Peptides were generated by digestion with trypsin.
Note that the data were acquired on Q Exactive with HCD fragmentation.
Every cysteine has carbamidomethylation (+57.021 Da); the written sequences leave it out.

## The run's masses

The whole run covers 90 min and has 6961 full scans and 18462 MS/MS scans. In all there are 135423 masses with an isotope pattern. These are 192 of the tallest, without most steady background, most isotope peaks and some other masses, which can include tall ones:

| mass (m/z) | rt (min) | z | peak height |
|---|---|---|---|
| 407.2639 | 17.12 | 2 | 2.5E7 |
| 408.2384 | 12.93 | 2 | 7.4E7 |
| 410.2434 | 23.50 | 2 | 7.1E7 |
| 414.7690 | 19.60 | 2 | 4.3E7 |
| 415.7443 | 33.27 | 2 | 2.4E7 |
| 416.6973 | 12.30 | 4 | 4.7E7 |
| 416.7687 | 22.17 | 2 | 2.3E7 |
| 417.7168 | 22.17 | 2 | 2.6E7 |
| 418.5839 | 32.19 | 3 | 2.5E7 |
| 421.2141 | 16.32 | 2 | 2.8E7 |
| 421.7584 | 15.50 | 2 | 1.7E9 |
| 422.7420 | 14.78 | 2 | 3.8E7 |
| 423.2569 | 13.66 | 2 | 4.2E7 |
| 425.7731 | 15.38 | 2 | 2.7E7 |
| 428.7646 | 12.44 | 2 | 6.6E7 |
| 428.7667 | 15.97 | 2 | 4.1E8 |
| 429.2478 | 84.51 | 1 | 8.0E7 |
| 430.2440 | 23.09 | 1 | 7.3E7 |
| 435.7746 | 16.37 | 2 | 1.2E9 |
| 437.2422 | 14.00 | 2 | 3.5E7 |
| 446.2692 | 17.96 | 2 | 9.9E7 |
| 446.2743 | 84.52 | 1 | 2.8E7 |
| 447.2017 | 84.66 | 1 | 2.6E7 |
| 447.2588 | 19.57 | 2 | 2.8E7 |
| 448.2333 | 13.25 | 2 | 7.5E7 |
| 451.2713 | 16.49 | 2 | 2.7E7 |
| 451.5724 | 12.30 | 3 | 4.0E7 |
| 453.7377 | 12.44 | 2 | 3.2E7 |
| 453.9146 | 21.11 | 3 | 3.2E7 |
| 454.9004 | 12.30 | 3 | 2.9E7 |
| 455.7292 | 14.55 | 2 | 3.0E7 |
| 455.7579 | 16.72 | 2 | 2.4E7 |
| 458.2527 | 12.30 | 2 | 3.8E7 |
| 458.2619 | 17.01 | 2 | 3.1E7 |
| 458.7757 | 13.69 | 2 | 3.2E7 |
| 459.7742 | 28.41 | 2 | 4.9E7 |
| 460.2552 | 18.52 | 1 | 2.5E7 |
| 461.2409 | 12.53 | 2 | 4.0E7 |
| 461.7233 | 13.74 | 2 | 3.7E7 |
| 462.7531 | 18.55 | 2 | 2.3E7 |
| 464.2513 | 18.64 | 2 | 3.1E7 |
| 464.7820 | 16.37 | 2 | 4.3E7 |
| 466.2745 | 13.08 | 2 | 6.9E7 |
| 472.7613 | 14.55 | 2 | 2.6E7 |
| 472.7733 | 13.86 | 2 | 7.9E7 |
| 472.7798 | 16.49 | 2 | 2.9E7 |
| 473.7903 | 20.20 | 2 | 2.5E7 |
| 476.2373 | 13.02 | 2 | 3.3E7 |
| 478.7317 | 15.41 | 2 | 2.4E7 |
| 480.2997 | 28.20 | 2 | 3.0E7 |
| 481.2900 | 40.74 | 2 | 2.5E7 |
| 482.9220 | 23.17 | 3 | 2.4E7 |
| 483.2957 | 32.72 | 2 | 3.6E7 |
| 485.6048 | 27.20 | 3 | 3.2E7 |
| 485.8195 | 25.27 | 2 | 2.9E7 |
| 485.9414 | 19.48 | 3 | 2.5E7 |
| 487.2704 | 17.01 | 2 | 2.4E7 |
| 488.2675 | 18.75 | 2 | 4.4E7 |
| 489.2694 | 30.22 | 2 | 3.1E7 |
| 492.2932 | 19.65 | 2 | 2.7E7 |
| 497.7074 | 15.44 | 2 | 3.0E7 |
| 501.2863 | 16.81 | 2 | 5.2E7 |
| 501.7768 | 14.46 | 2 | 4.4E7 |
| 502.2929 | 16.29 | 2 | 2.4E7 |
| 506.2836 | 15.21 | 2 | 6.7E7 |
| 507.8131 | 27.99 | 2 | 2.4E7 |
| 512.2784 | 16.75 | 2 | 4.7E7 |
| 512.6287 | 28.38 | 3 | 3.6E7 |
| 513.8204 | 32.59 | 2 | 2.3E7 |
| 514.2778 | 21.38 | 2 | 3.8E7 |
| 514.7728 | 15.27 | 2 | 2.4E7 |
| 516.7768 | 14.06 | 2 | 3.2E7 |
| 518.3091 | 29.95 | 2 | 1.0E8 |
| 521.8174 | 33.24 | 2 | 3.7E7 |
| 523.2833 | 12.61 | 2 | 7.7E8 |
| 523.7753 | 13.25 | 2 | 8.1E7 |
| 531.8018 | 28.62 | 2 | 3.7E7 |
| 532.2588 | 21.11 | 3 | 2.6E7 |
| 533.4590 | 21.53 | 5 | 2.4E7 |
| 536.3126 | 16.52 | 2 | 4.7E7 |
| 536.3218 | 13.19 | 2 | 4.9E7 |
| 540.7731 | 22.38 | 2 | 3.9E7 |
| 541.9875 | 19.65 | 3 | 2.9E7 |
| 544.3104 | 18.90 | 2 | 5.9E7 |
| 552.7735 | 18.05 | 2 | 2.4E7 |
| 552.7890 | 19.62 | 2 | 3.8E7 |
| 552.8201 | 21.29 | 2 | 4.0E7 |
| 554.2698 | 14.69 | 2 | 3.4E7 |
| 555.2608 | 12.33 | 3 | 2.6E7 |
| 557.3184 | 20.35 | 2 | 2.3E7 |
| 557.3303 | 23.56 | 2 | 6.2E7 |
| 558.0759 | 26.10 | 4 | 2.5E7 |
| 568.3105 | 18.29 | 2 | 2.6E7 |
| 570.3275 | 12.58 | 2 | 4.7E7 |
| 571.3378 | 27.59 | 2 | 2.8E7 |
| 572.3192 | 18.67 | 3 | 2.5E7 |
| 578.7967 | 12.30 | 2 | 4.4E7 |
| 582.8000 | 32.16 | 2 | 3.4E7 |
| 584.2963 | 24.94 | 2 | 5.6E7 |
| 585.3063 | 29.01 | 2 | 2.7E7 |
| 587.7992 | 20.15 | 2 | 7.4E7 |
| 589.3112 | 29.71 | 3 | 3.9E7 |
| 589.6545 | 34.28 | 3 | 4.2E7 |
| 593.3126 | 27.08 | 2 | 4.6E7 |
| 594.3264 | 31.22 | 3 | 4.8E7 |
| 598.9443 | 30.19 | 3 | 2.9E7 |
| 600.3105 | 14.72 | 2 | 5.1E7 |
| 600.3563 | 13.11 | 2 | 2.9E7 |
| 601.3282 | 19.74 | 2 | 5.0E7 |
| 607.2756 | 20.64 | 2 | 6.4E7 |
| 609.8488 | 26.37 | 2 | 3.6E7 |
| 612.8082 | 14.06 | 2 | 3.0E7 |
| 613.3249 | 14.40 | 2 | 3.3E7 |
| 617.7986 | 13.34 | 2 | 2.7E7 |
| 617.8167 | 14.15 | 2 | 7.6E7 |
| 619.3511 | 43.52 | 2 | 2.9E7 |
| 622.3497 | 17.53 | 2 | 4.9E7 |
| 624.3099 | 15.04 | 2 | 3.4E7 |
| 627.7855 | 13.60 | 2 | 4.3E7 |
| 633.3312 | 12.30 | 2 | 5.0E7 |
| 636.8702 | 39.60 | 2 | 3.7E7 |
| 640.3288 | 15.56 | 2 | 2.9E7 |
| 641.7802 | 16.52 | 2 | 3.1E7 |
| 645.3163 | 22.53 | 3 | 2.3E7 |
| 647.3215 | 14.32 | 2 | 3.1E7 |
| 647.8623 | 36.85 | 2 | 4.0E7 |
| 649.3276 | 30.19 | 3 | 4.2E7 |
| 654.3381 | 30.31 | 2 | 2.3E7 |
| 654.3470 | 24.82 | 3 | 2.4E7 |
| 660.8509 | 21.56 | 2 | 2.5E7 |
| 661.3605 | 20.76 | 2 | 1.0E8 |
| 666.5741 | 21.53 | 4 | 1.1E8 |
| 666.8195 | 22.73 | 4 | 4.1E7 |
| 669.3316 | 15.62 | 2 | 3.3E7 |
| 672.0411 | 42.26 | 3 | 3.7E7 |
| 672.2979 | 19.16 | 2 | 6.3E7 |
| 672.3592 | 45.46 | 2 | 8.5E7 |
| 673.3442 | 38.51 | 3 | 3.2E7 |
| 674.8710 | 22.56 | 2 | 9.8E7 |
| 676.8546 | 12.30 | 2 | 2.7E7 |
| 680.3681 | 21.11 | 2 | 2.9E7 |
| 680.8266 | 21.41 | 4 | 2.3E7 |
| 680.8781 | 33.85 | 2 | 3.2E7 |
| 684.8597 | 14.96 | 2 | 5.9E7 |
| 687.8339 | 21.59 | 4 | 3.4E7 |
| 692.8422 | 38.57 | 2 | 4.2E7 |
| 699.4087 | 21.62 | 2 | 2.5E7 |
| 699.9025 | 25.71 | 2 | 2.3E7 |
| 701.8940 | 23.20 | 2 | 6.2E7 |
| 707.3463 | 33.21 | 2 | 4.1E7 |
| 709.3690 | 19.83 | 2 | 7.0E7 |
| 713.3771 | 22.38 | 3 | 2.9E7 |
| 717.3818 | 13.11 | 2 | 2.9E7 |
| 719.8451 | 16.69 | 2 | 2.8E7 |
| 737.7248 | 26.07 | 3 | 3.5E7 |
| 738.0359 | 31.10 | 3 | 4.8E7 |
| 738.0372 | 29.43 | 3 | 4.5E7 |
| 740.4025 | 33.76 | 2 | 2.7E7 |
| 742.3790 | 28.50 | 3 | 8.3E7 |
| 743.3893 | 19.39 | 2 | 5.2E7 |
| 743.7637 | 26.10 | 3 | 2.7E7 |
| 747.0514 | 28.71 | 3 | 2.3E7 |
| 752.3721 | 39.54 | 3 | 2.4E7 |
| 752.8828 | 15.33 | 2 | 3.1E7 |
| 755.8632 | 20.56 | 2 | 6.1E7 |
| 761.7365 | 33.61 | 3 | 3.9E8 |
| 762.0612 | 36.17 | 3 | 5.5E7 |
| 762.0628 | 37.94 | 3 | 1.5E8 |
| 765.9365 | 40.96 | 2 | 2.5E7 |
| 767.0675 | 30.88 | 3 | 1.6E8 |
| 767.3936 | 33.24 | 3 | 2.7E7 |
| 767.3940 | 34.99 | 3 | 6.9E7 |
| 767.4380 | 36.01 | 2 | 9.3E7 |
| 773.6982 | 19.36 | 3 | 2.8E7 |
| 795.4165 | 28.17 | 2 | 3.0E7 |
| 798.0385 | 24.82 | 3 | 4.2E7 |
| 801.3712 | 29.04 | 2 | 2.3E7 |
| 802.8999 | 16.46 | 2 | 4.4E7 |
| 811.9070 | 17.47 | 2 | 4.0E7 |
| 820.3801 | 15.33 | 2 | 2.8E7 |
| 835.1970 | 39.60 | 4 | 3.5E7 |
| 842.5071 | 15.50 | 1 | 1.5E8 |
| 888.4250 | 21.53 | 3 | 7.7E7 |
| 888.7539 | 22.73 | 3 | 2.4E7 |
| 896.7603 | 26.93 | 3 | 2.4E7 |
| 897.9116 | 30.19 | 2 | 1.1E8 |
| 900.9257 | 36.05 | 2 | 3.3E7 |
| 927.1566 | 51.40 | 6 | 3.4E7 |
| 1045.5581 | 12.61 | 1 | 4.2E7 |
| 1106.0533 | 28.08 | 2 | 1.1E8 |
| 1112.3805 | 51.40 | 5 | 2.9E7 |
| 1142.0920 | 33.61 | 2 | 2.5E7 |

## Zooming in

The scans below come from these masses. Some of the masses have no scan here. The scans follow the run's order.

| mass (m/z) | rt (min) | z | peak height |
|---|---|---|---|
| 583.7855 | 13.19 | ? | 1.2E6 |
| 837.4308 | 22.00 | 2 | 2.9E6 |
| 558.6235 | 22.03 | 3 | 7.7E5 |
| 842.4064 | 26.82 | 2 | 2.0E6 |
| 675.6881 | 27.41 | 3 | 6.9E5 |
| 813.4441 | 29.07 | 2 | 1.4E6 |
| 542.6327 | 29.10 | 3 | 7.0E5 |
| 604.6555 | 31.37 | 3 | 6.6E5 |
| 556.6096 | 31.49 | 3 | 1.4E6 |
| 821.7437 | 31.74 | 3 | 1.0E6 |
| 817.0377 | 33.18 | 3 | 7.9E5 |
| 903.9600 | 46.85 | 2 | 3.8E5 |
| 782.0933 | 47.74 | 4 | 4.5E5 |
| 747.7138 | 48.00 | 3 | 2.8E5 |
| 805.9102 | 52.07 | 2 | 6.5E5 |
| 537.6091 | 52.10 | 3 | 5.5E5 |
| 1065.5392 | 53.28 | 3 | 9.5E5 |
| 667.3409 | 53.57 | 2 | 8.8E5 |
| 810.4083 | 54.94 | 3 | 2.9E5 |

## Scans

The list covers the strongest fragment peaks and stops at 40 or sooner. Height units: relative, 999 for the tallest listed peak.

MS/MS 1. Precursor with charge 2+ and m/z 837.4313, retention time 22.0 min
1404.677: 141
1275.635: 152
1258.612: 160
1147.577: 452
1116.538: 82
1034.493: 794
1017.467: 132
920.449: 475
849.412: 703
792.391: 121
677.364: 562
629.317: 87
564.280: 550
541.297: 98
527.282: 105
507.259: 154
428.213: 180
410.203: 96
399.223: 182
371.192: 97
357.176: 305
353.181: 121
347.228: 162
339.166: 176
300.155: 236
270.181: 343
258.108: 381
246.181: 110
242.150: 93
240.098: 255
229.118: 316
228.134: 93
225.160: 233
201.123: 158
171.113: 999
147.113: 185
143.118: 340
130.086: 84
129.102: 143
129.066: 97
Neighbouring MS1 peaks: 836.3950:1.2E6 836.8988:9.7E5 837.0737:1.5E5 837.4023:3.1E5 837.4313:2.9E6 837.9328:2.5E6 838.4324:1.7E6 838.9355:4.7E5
Shortlist: not identified

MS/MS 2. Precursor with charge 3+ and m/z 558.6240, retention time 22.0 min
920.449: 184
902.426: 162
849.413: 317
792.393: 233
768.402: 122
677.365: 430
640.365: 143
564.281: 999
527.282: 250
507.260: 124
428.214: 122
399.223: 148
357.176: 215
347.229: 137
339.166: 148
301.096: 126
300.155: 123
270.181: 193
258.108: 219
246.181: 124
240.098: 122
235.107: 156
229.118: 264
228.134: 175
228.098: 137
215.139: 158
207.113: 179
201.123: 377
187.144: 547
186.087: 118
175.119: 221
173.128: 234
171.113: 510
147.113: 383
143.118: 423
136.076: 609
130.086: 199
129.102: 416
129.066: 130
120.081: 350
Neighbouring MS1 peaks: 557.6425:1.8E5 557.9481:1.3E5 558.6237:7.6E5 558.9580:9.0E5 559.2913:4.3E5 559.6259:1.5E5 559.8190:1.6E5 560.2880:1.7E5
Shortlist: no reliable match

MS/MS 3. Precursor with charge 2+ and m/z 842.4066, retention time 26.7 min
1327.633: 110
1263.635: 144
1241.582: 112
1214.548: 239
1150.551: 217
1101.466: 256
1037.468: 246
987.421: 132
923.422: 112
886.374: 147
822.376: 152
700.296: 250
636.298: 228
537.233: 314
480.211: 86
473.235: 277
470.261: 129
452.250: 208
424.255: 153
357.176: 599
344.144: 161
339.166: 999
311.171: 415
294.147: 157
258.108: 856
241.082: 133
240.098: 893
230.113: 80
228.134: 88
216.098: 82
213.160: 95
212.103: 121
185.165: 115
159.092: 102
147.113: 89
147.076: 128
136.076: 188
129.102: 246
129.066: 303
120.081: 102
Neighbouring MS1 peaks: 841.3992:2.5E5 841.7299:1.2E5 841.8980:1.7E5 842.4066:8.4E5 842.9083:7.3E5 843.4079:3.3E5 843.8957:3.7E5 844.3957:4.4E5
Shortlist:
- EQVIINTWYGGEM[+15.9949]K (70%)
- EQVILNTWYGGEM[+15.9949]K (30%)
Leucine and isoleucine cannot be told apart here.
Ion assignments (top candidate): 147.11 -> y1 | 294.15 -> y2 | 480.21 -> y4 | 537.23 -> y5 | 700.30 -> y6 | 886.37 -> y7 | 987.42 -> y8 | 1101.47 -> y9 | 1214.55 -> y10 | 1327.63 -> y11 | 258.11 -> b2 | 357.18 -> b3 | 470.26 -> b4 | 129.10 -> y1-H2O | 473.24 -> y5-CH4SO | 636.30 -> y6-CH4SO | 822.38 -> y7-CH4SO | 923.42 -> y8-CH4SO | 1037.47 -> y9-CH4SO | 1150.55 -> y10-CH4SO | 1263.64 -> y11-CH4SO | 240.10 -> b2-H2O | 241.08 -> b2-NH3 | 339.17 -> b3-H2O | 452.25 -> b4-H2O | 230.11 -> a2 | 185.17 -> int VI-CO | 213.16 -> int VI | 216.10 -> int NT | 228.13 -> int QV | 136.08 -> Y immonium | 159.09 -> W immonium

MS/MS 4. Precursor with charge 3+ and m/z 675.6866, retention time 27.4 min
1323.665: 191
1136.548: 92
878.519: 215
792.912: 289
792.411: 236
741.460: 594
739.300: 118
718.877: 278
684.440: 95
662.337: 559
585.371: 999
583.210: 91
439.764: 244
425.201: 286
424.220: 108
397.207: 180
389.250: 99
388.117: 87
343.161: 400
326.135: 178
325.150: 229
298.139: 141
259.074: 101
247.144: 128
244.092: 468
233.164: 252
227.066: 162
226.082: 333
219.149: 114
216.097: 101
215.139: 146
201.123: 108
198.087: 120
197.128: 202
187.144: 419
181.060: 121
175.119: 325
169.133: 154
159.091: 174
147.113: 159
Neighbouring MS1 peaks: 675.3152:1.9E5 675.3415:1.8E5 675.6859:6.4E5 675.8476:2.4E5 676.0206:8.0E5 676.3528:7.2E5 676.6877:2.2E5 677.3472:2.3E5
Shortlist:
- QDVVFIGGSDEHGVPVTIR (99%)
Ion assignments: 175.12 -> y1 | 389.25 -> y3 | 585.37 -> y5 | 684.44 -> y6 | 741.46 -> y7 | 878.52 -> y8 | 439.76 -> y8(2+) | 1323.67 -> y13 | 662.34 -> y13(2+) | 718.88 -> y14(2+) | 792.41 -> y15(2+) | 244.09 -> b2 | 343.16 -> b3 | 226.08 -> b2-H2O | 227.07 -> b2-NH3 | 325.15 -> b3-H2O | 326.14 -> b3-NH3 | 424.22 -> b4-H2O | 425.20 -> b4-NH3 | 216.10 -> a2 | 169.13 -> int VP-CO | 187.14 -> int TI-CO | 197.13 -> int VP | 201.12 -> int VT | 215.14 -> int TI | 219.15 -> int VF-CO | 247.14 -> int VF | 792.91 -> y15(2+) 13C

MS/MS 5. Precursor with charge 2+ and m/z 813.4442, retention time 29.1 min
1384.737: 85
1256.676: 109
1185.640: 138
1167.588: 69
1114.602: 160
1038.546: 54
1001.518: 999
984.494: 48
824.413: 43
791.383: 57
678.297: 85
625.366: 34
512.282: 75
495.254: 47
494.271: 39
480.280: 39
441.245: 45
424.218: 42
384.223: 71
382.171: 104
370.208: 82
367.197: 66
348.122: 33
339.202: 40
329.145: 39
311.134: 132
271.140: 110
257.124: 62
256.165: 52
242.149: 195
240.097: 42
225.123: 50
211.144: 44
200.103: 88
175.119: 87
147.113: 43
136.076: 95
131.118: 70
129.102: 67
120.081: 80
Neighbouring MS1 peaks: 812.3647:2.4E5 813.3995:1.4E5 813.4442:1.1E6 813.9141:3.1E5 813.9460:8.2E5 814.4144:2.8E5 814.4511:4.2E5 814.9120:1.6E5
Shortlist:
- LQQAALPLLSNAACR (99%)
Ion assignments: 175.12 -> y1 | 678.30 -> y6 | 791.38 -> y7 | 1001.52 -> y9 | 1114.60 -> y10 | 1185.64 -> y11 | 1256.68 -> y12 | 1384.74 -> y13 | 242.15 -> b2 | 370.21 -> b3 | 441.25 -> b4 | 512.28 -> b5 | 625.37 -> b6 | 984.49 -> y9-NH3 | 225.12 -> b2-NH3 | 424.22 -> b4-NH3 | 494.27 -> b5-H2O | 495.25 -> b5-NH3 | 200.10 -> int QA | 211.14 -> int LP | 256.17 -> int AAL | 257.12 -> int QQ | 271.14 -> int QAA | 384.22 -> int QAAL
Another precursor seems to contribute: SGTTLETLTNESFVK/2 at m/z 813.91, with 147.11 -> y1 | 480.28 -> y4 | 824.41 -> y7 | 1038.55 -> y9 | 1167.59 -> y10

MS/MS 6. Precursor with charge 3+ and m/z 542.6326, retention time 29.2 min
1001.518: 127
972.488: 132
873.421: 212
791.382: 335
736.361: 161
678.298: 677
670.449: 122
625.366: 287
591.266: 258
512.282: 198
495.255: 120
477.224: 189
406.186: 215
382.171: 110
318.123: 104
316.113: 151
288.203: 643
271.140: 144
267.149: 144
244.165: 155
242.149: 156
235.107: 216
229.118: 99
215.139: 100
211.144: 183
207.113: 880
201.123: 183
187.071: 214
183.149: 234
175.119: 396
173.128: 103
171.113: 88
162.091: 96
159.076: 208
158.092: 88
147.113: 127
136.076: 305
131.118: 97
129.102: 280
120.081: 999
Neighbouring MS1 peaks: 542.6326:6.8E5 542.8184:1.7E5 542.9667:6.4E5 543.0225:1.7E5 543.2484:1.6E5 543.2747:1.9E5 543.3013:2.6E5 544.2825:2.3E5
The same neutral mass as scan 5, at another charge and at about the same time. Shared peaks include that scan's b2, b5, b6, y1, y6, y7 and y9.
Shortlist:
- LQQAALPLLSNAACR (99%)
Ion assignments: 175.12 -> y1 | 406.19 -> y3 | 477.22 -> y4 | 591.27 -> y5 | 678.30 -> y6 | 791.38 -> y7 | 1001.52 -> y9 | 242.15 -> b2 | 512.28 -> b5 | 625.37 -> b6 | 158.09 -> y1-NH3 | 318.12 -> y2-NH3 | 495.26 -> b5-NH3 | 271.14 -> int QAA

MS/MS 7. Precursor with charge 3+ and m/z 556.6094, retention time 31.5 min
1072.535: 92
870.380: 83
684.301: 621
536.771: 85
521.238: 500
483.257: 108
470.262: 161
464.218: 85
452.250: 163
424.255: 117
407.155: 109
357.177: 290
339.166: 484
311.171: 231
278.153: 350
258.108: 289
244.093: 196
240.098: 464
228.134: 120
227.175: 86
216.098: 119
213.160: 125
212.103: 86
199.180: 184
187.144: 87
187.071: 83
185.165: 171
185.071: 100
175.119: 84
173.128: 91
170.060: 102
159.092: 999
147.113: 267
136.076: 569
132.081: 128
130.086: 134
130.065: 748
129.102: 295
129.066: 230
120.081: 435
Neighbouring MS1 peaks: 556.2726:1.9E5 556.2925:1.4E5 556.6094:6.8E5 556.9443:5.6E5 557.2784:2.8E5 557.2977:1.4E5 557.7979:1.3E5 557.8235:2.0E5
Shortlist:
- EQVIINTWYGGEMK (70%)
- EQVILNTWYGGEMK (30%)
Leucine and isoleucine cannot be told apart here.
Ion assignments (top candidate): 147.11 -> y1 | 278.15 -> y2 | 464.22 -> y4 | 521.24 -> y5 | 684.30 -> y6 | 870.38 -> y7 | 258.11 -> b2 | 357.18 -> b3 | 470.26 -> b4 | 129.10 -> y1-H2O | 130.09 -> y1-NH3 | 240.10 -> b2-H2O | 339.17 -> b3-H2O | 452.25 -> b4-H2O | 185.17 -> int VI-CO | 187.07 -> int GE | 199.18 -> int II-CO | 213.16 -> int VI | 216.10 -> int NT | 227.18 -> int II | 228.13 -> int QV | 244.09 -> int GGE | 407.16 -> int YGGE | 136.08 -> Y immonium | 159.09 -> W immonium

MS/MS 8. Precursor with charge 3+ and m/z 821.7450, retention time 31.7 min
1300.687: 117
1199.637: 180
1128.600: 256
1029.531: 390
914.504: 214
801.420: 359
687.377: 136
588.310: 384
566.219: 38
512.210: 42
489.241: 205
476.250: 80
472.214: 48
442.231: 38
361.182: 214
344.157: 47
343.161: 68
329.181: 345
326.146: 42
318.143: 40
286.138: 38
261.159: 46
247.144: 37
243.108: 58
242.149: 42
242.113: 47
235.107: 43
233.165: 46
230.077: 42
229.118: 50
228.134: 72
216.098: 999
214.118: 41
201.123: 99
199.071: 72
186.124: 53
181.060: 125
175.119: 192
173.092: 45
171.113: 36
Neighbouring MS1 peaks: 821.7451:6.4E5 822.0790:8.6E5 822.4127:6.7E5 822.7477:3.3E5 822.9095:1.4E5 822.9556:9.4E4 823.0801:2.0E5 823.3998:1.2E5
Shortlist:
- SQIFSTAADNQTAVDINVVQGER (99%)
Ion assignments: 175.12 -> y1 | 361.18 -> y3 | 489.24 -> y4 | 588.31 -> y5 | 687.38 -> y6 | 801.42 -> y7 | 914.50 -> y8 | 1029.53 -> y9 | 1128.60 -> y10 | 1199.64 -> y11 | 1300.69 -> y12 | 216.10 -> b2 | 329.18 -> b3 | 476.25 -> b4 | 344.16 -> y3-NH3 | 472.21 -> y4-NH3 | 199.07 -> b2-NH3 | 171.11 -> int AV | 173.09 -> int TA | 186.12 -> int NV-CO | 201.12 -> int DI-CO | 214.12 -> int NV | 228.13 -> int IN | 229.12 -> int DI | 230.08 -> int DN | 233.17 -> int IF-CO | 235.11 -> int FS | 242.15 -> int QI | 243.11 -> int NQ | 261.16 -> int IF | 286.14 -> int AVD | 343.16 -> int DIN | 442.23 -> int VDIN

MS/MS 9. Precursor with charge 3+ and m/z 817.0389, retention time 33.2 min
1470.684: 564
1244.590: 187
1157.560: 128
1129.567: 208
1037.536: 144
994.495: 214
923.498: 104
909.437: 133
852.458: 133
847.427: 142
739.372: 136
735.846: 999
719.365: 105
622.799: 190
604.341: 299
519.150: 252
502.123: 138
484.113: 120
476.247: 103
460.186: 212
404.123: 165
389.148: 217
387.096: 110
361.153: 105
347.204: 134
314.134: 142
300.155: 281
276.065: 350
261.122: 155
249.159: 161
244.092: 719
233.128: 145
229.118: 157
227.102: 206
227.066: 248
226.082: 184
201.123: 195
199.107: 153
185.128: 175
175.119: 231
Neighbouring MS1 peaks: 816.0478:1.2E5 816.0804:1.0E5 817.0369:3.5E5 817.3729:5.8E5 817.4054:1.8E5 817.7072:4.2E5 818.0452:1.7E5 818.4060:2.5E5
Shortlist:
- DQCDIALYPESYFQDKETAR (99%)
Ion assignments: 175.12 -> y1 | 347.20 -> y3 | 476.25 -> y4 | 604.34 -> y5 | 719.37 -> y6 | 847.43 -> y7 | 994.50 -> y8 | 1157.56 -> y9 | 1244.59 -> y10 | 622.80 -> y10(2+) | 1470.68 -> y12 | 735.85 -> y12(2+) | 909.44 -> y15(2+) | 244.09 -> b2 | 404.12 -> b3 | 519.15 -> b4 | 226.08 -> b2-H2O | 227.07 -> b2-NH3 | 387.10 -> b3-NH3 | 502.12 -> b4-NH3 | 185.13 -> int IA | 199.11 -> int PE-CO | 201.12 -> int DI-CO | 227.10 -> int PE | 229.12 -> int DI | 233.13 -> int YP-CO | 261.12 -> int YP | 276.07 -> int CD | 300.16 -> int DIA | 314.13 -> int PES | 389.15 -> int CDI | 460.19 -> int CDIA

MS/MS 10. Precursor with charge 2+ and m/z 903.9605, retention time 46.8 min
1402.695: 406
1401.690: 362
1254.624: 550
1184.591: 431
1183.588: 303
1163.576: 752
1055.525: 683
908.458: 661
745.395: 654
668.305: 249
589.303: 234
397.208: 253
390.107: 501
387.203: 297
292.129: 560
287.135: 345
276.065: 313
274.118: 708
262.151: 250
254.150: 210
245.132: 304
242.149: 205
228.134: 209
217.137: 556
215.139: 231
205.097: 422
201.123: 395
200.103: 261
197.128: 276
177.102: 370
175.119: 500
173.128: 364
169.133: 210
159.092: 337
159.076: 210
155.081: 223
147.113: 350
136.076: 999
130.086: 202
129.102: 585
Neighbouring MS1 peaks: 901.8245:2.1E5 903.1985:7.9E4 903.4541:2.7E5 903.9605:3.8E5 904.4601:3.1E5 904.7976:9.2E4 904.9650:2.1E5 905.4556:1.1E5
Shortlist:
- GFSIFAQFYGVNNVSR with an M+1 precursor (99%)
Ion assignments: 175.12 -> y1 | 262.15 -> y2 | 589.30 -> y5 | 745.40 -> y7 | 908.46 -> y8 | 1055.53 -> y9 | 1183.59 -> y10 | 1254.62 -> y11 | 1401.69 -> y12 | 205.10 -> b2 | 292.13 -> b3 | 274.12 -> b3-H2O | 387.20 -> b4-H2O | 177.10 -> a2 | 173.13 -> int SI-CO | 200.10 -> int AQ | 201.12 -> int SI | 136.08 -> Y immonium | 1184.59 -> y10 13C | 1402.70 -> y12 13C

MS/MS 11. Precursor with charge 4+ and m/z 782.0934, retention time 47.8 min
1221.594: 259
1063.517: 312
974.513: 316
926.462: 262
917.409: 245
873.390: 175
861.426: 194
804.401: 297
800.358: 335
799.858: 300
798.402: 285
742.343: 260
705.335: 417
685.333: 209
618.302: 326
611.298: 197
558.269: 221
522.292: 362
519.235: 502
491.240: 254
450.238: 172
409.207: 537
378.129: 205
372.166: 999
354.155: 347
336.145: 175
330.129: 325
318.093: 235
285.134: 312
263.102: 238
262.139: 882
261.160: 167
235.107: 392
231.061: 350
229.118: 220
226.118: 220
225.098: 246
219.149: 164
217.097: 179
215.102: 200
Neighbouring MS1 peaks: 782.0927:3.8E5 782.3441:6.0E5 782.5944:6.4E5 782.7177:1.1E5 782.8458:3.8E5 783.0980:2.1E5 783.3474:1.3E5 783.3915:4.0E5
Shortlist:
- SVFSHFVGSDDDSFDDFSAHQFELFDK (98%)
Ion assignments: 262.14 -> y2 | 409.21 -> y3 | 522.29 -> y4 | 798.40 -> y6 | 926.46 -> y7 | 1063.52 -> y8 | 1221.59 -> y10 | 611.30 -> y10(2+) | 742.34 -> y12(2+) | 799.86 -> y13(2+) | 873.39 -> y14(2+) | 558.27 -> b5 | 705.34 -> b6 | 804.40 -> b7 | 861.43 -> b8 | 217.10 -> int FS-H2O | 225.10 -> int SH | 231.06 -> int DD | 235.11 -> int FS | 261.16 -> int LF | 263.10 -> int FD | 285.13 -> int HF | 318.09 -> int SDD | 354.16 -> int FSH-H2O | 372.17 -> int FSH | 378.13 -> int FDD | 519.24 -> int FSHF | 800.36 -> y13(2+) 13C

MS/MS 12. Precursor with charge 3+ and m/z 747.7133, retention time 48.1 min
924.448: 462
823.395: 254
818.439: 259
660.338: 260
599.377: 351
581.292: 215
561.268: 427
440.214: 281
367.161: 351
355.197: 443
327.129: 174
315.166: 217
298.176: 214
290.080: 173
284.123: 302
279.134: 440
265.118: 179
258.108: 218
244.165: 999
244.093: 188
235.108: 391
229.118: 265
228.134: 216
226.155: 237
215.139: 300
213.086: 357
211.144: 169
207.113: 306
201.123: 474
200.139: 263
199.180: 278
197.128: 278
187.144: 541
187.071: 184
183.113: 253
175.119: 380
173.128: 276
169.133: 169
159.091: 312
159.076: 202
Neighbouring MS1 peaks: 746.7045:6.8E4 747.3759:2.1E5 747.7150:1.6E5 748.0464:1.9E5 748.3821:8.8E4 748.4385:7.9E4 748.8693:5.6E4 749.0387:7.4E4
Shortlist:
- FSIDAAPDATLTITYVGMEPK with an M+1 precursor (90%)
Ion assignments: 244.17 -> y2 | 561.27 -> y5 | 660.34 -> y6 | 823.40 -> y7 | 924.45 -> y8 | 235.11 -> b2 | 226.16 -> y2-H2O | 355.20 -> y3-H2O | 207.11 -> a2 | 258.11 -> int DAA | 284.12 -> int APD

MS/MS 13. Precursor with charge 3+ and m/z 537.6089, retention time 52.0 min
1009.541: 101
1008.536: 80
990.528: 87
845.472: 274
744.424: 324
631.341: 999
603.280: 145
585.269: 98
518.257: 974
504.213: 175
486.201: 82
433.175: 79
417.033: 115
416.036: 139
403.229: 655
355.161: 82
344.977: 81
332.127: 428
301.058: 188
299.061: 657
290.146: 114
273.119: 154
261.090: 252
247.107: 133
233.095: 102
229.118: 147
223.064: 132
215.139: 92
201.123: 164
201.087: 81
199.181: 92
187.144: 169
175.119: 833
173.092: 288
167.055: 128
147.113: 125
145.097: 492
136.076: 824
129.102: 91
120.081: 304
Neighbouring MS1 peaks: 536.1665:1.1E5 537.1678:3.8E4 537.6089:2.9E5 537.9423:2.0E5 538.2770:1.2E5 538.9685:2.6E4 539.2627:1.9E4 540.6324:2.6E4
Shortlist:
- TAMEAVYTLLDIDR (99%)
Ion assignments: 175.12 -> y1 | 290.15 -> y2 | 403.23 -> y3 | 518.26 -> y4 | 631.34 -> y5 | 744.42 -> y6 | 845.47 -> y7 | 1008.54 -> y8 | 173.09 -> b2 | 433.18 -> b4 | 504.21 -> b5 | 603.28 -> b6 | 273.12 -> y2-NH3 | 990.53 -> y8-H2O | 486.20 -> b5-H2O | 585.27 -> b6-H2O | 145.10 -> a2 | 187.14 -> int TL-CO | 201.09 -> int EA | 201.12 -> int LD-CO | 215.14 -> int TL | 229.12 -> int LD | 233.10 -> int ME-CO | 261.09 -> int ME | 332.13 -> int AME | 136.08 -> Y immonium | 1009.54 -> y8 13C

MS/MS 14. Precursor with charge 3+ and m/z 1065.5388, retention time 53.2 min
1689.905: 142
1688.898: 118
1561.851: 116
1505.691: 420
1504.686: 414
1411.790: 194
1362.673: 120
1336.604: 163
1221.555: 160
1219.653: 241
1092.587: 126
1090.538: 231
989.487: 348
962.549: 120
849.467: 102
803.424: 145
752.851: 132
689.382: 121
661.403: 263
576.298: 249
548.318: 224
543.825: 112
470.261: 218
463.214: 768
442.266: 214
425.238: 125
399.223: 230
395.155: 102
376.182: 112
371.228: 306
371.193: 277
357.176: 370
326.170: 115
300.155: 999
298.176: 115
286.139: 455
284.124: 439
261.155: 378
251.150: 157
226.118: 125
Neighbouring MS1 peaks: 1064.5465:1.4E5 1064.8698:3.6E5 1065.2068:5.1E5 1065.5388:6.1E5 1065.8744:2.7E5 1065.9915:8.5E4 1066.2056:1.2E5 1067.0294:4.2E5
Shortlist:
- LADVAPSILHIMGLEQPADMTGENLISDNK with an M+2 precursor (85%)
Ion assignments: 261.16 -> y2 | 376.18 -> y3 | 463.21 -> y4 | 576.30 -> y5 | 689.38 -> y6 | 803.42 -> y7 | 989.49 -> y9 | 1090.54 -> y10 | 1336.60 -> y12 | 1504.69 -> y14 | 752.85 -> y14(2+) | 300.16 -> b3 | 399.22 -> b4 | 470.26 -> b5 | 1688.90 -> b16 | 371.23 -> a4 | 442.27 -> a5 | 226.12 -> int QP | 251.15 -> int LH | 284.12 -> int PAD | 286.14 -> int ADV | 298.18 -> int PSI | 357.18 -> int ENL | 371.19 -> int LEQ | 548.32 -> int PSILH | 661.40 -> int PSILHI | 1505.69 -> y14 13C | 1689.91 -> b16 13C

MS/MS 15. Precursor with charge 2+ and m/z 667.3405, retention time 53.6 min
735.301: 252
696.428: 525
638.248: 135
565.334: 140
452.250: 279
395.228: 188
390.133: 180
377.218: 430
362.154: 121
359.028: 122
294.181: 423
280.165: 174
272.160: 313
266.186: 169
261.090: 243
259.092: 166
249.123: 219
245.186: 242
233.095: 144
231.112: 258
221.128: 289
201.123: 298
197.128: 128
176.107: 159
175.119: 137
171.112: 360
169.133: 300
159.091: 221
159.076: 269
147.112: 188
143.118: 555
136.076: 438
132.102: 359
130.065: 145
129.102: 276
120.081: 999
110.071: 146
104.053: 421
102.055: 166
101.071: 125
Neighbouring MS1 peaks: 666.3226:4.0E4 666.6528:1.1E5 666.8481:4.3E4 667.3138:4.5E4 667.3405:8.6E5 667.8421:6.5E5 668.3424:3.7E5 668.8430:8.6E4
Shortlist:
- FTMEEPPVTGLL (85%)
Ion assignments: 132.10 -> y1 | 245.19 -> y2 | 696.43 -> y7 | 249.12 -> b2 | 638.25 -> b5 | 735.30 -> b6 | 231.11 -> b2-H2O | 362.15 -> b3-H2O | 221.13 -> a2 | 272.16 -> int TGL | 294.18 -> int PPV | 390.13 -> int MEE | 395.23 -> int PPVT | 452.25 -> int PPVTG | 565.33 -> int PPVTGL | 102.06 -> E immonium | 104.05 -> M immonium | 120.08 -> F immonium

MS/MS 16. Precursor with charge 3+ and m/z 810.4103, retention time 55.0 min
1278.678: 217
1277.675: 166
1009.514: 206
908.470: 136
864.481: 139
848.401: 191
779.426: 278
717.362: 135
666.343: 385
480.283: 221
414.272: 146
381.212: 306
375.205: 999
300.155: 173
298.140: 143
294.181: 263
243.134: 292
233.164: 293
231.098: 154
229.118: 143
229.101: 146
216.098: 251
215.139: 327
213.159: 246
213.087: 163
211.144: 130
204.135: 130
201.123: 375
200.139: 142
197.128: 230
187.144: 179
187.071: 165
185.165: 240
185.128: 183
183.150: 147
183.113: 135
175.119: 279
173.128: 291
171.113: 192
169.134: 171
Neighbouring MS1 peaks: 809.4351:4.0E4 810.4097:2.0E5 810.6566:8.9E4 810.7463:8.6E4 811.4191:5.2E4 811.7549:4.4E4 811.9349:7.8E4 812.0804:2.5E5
Shortlist: unknown

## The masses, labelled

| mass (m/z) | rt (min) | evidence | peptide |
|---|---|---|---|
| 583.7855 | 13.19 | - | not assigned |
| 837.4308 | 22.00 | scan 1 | not assigned |
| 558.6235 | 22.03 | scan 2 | not assigned |
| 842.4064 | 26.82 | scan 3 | EQVIINTWYGGEM[+15.9949]K (I or L uncertain) |
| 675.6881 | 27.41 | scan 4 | QDVVFIGGSDEHGVPVTIR |
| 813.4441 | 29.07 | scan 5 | LQQAALPLLSNAACR |
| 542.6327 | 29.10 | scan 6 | LQQAALPLLSNAACR |
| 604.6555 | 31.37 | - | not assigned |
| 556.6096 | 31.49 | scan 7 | EQVIINTWYGGEMK (I or L uncertain) |
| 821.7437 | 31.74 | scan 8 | SQIFSTAADNQTAVDINVVQGER |
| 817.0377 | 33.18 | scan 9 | DQCDIALYPESYFQDKETAR |
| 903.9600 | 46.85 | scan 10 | GFSIFAQFYGVNNVSR with an M+1 precursor |
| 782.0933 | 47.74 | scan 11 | SVFSHFVGSDDDSFDDFSAHQFELFDK |
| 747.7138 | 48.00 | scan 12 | FSIDAAPDATLTITYVGMEPK with an M+1 precursor |
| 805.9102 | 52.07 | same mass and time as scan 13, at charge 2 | TAMEAVYTLLDIDR |
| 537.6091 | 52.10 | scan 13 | TAMEAVYTLLDIDR |
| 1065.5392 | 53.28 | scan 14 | LADVAPSILHIMGLEQPADMTGENLISDNK with an M+2 precursor |
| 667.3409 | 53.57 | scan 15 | FTMEEPPVTGLL |
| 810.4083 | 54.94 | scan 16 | not assigned |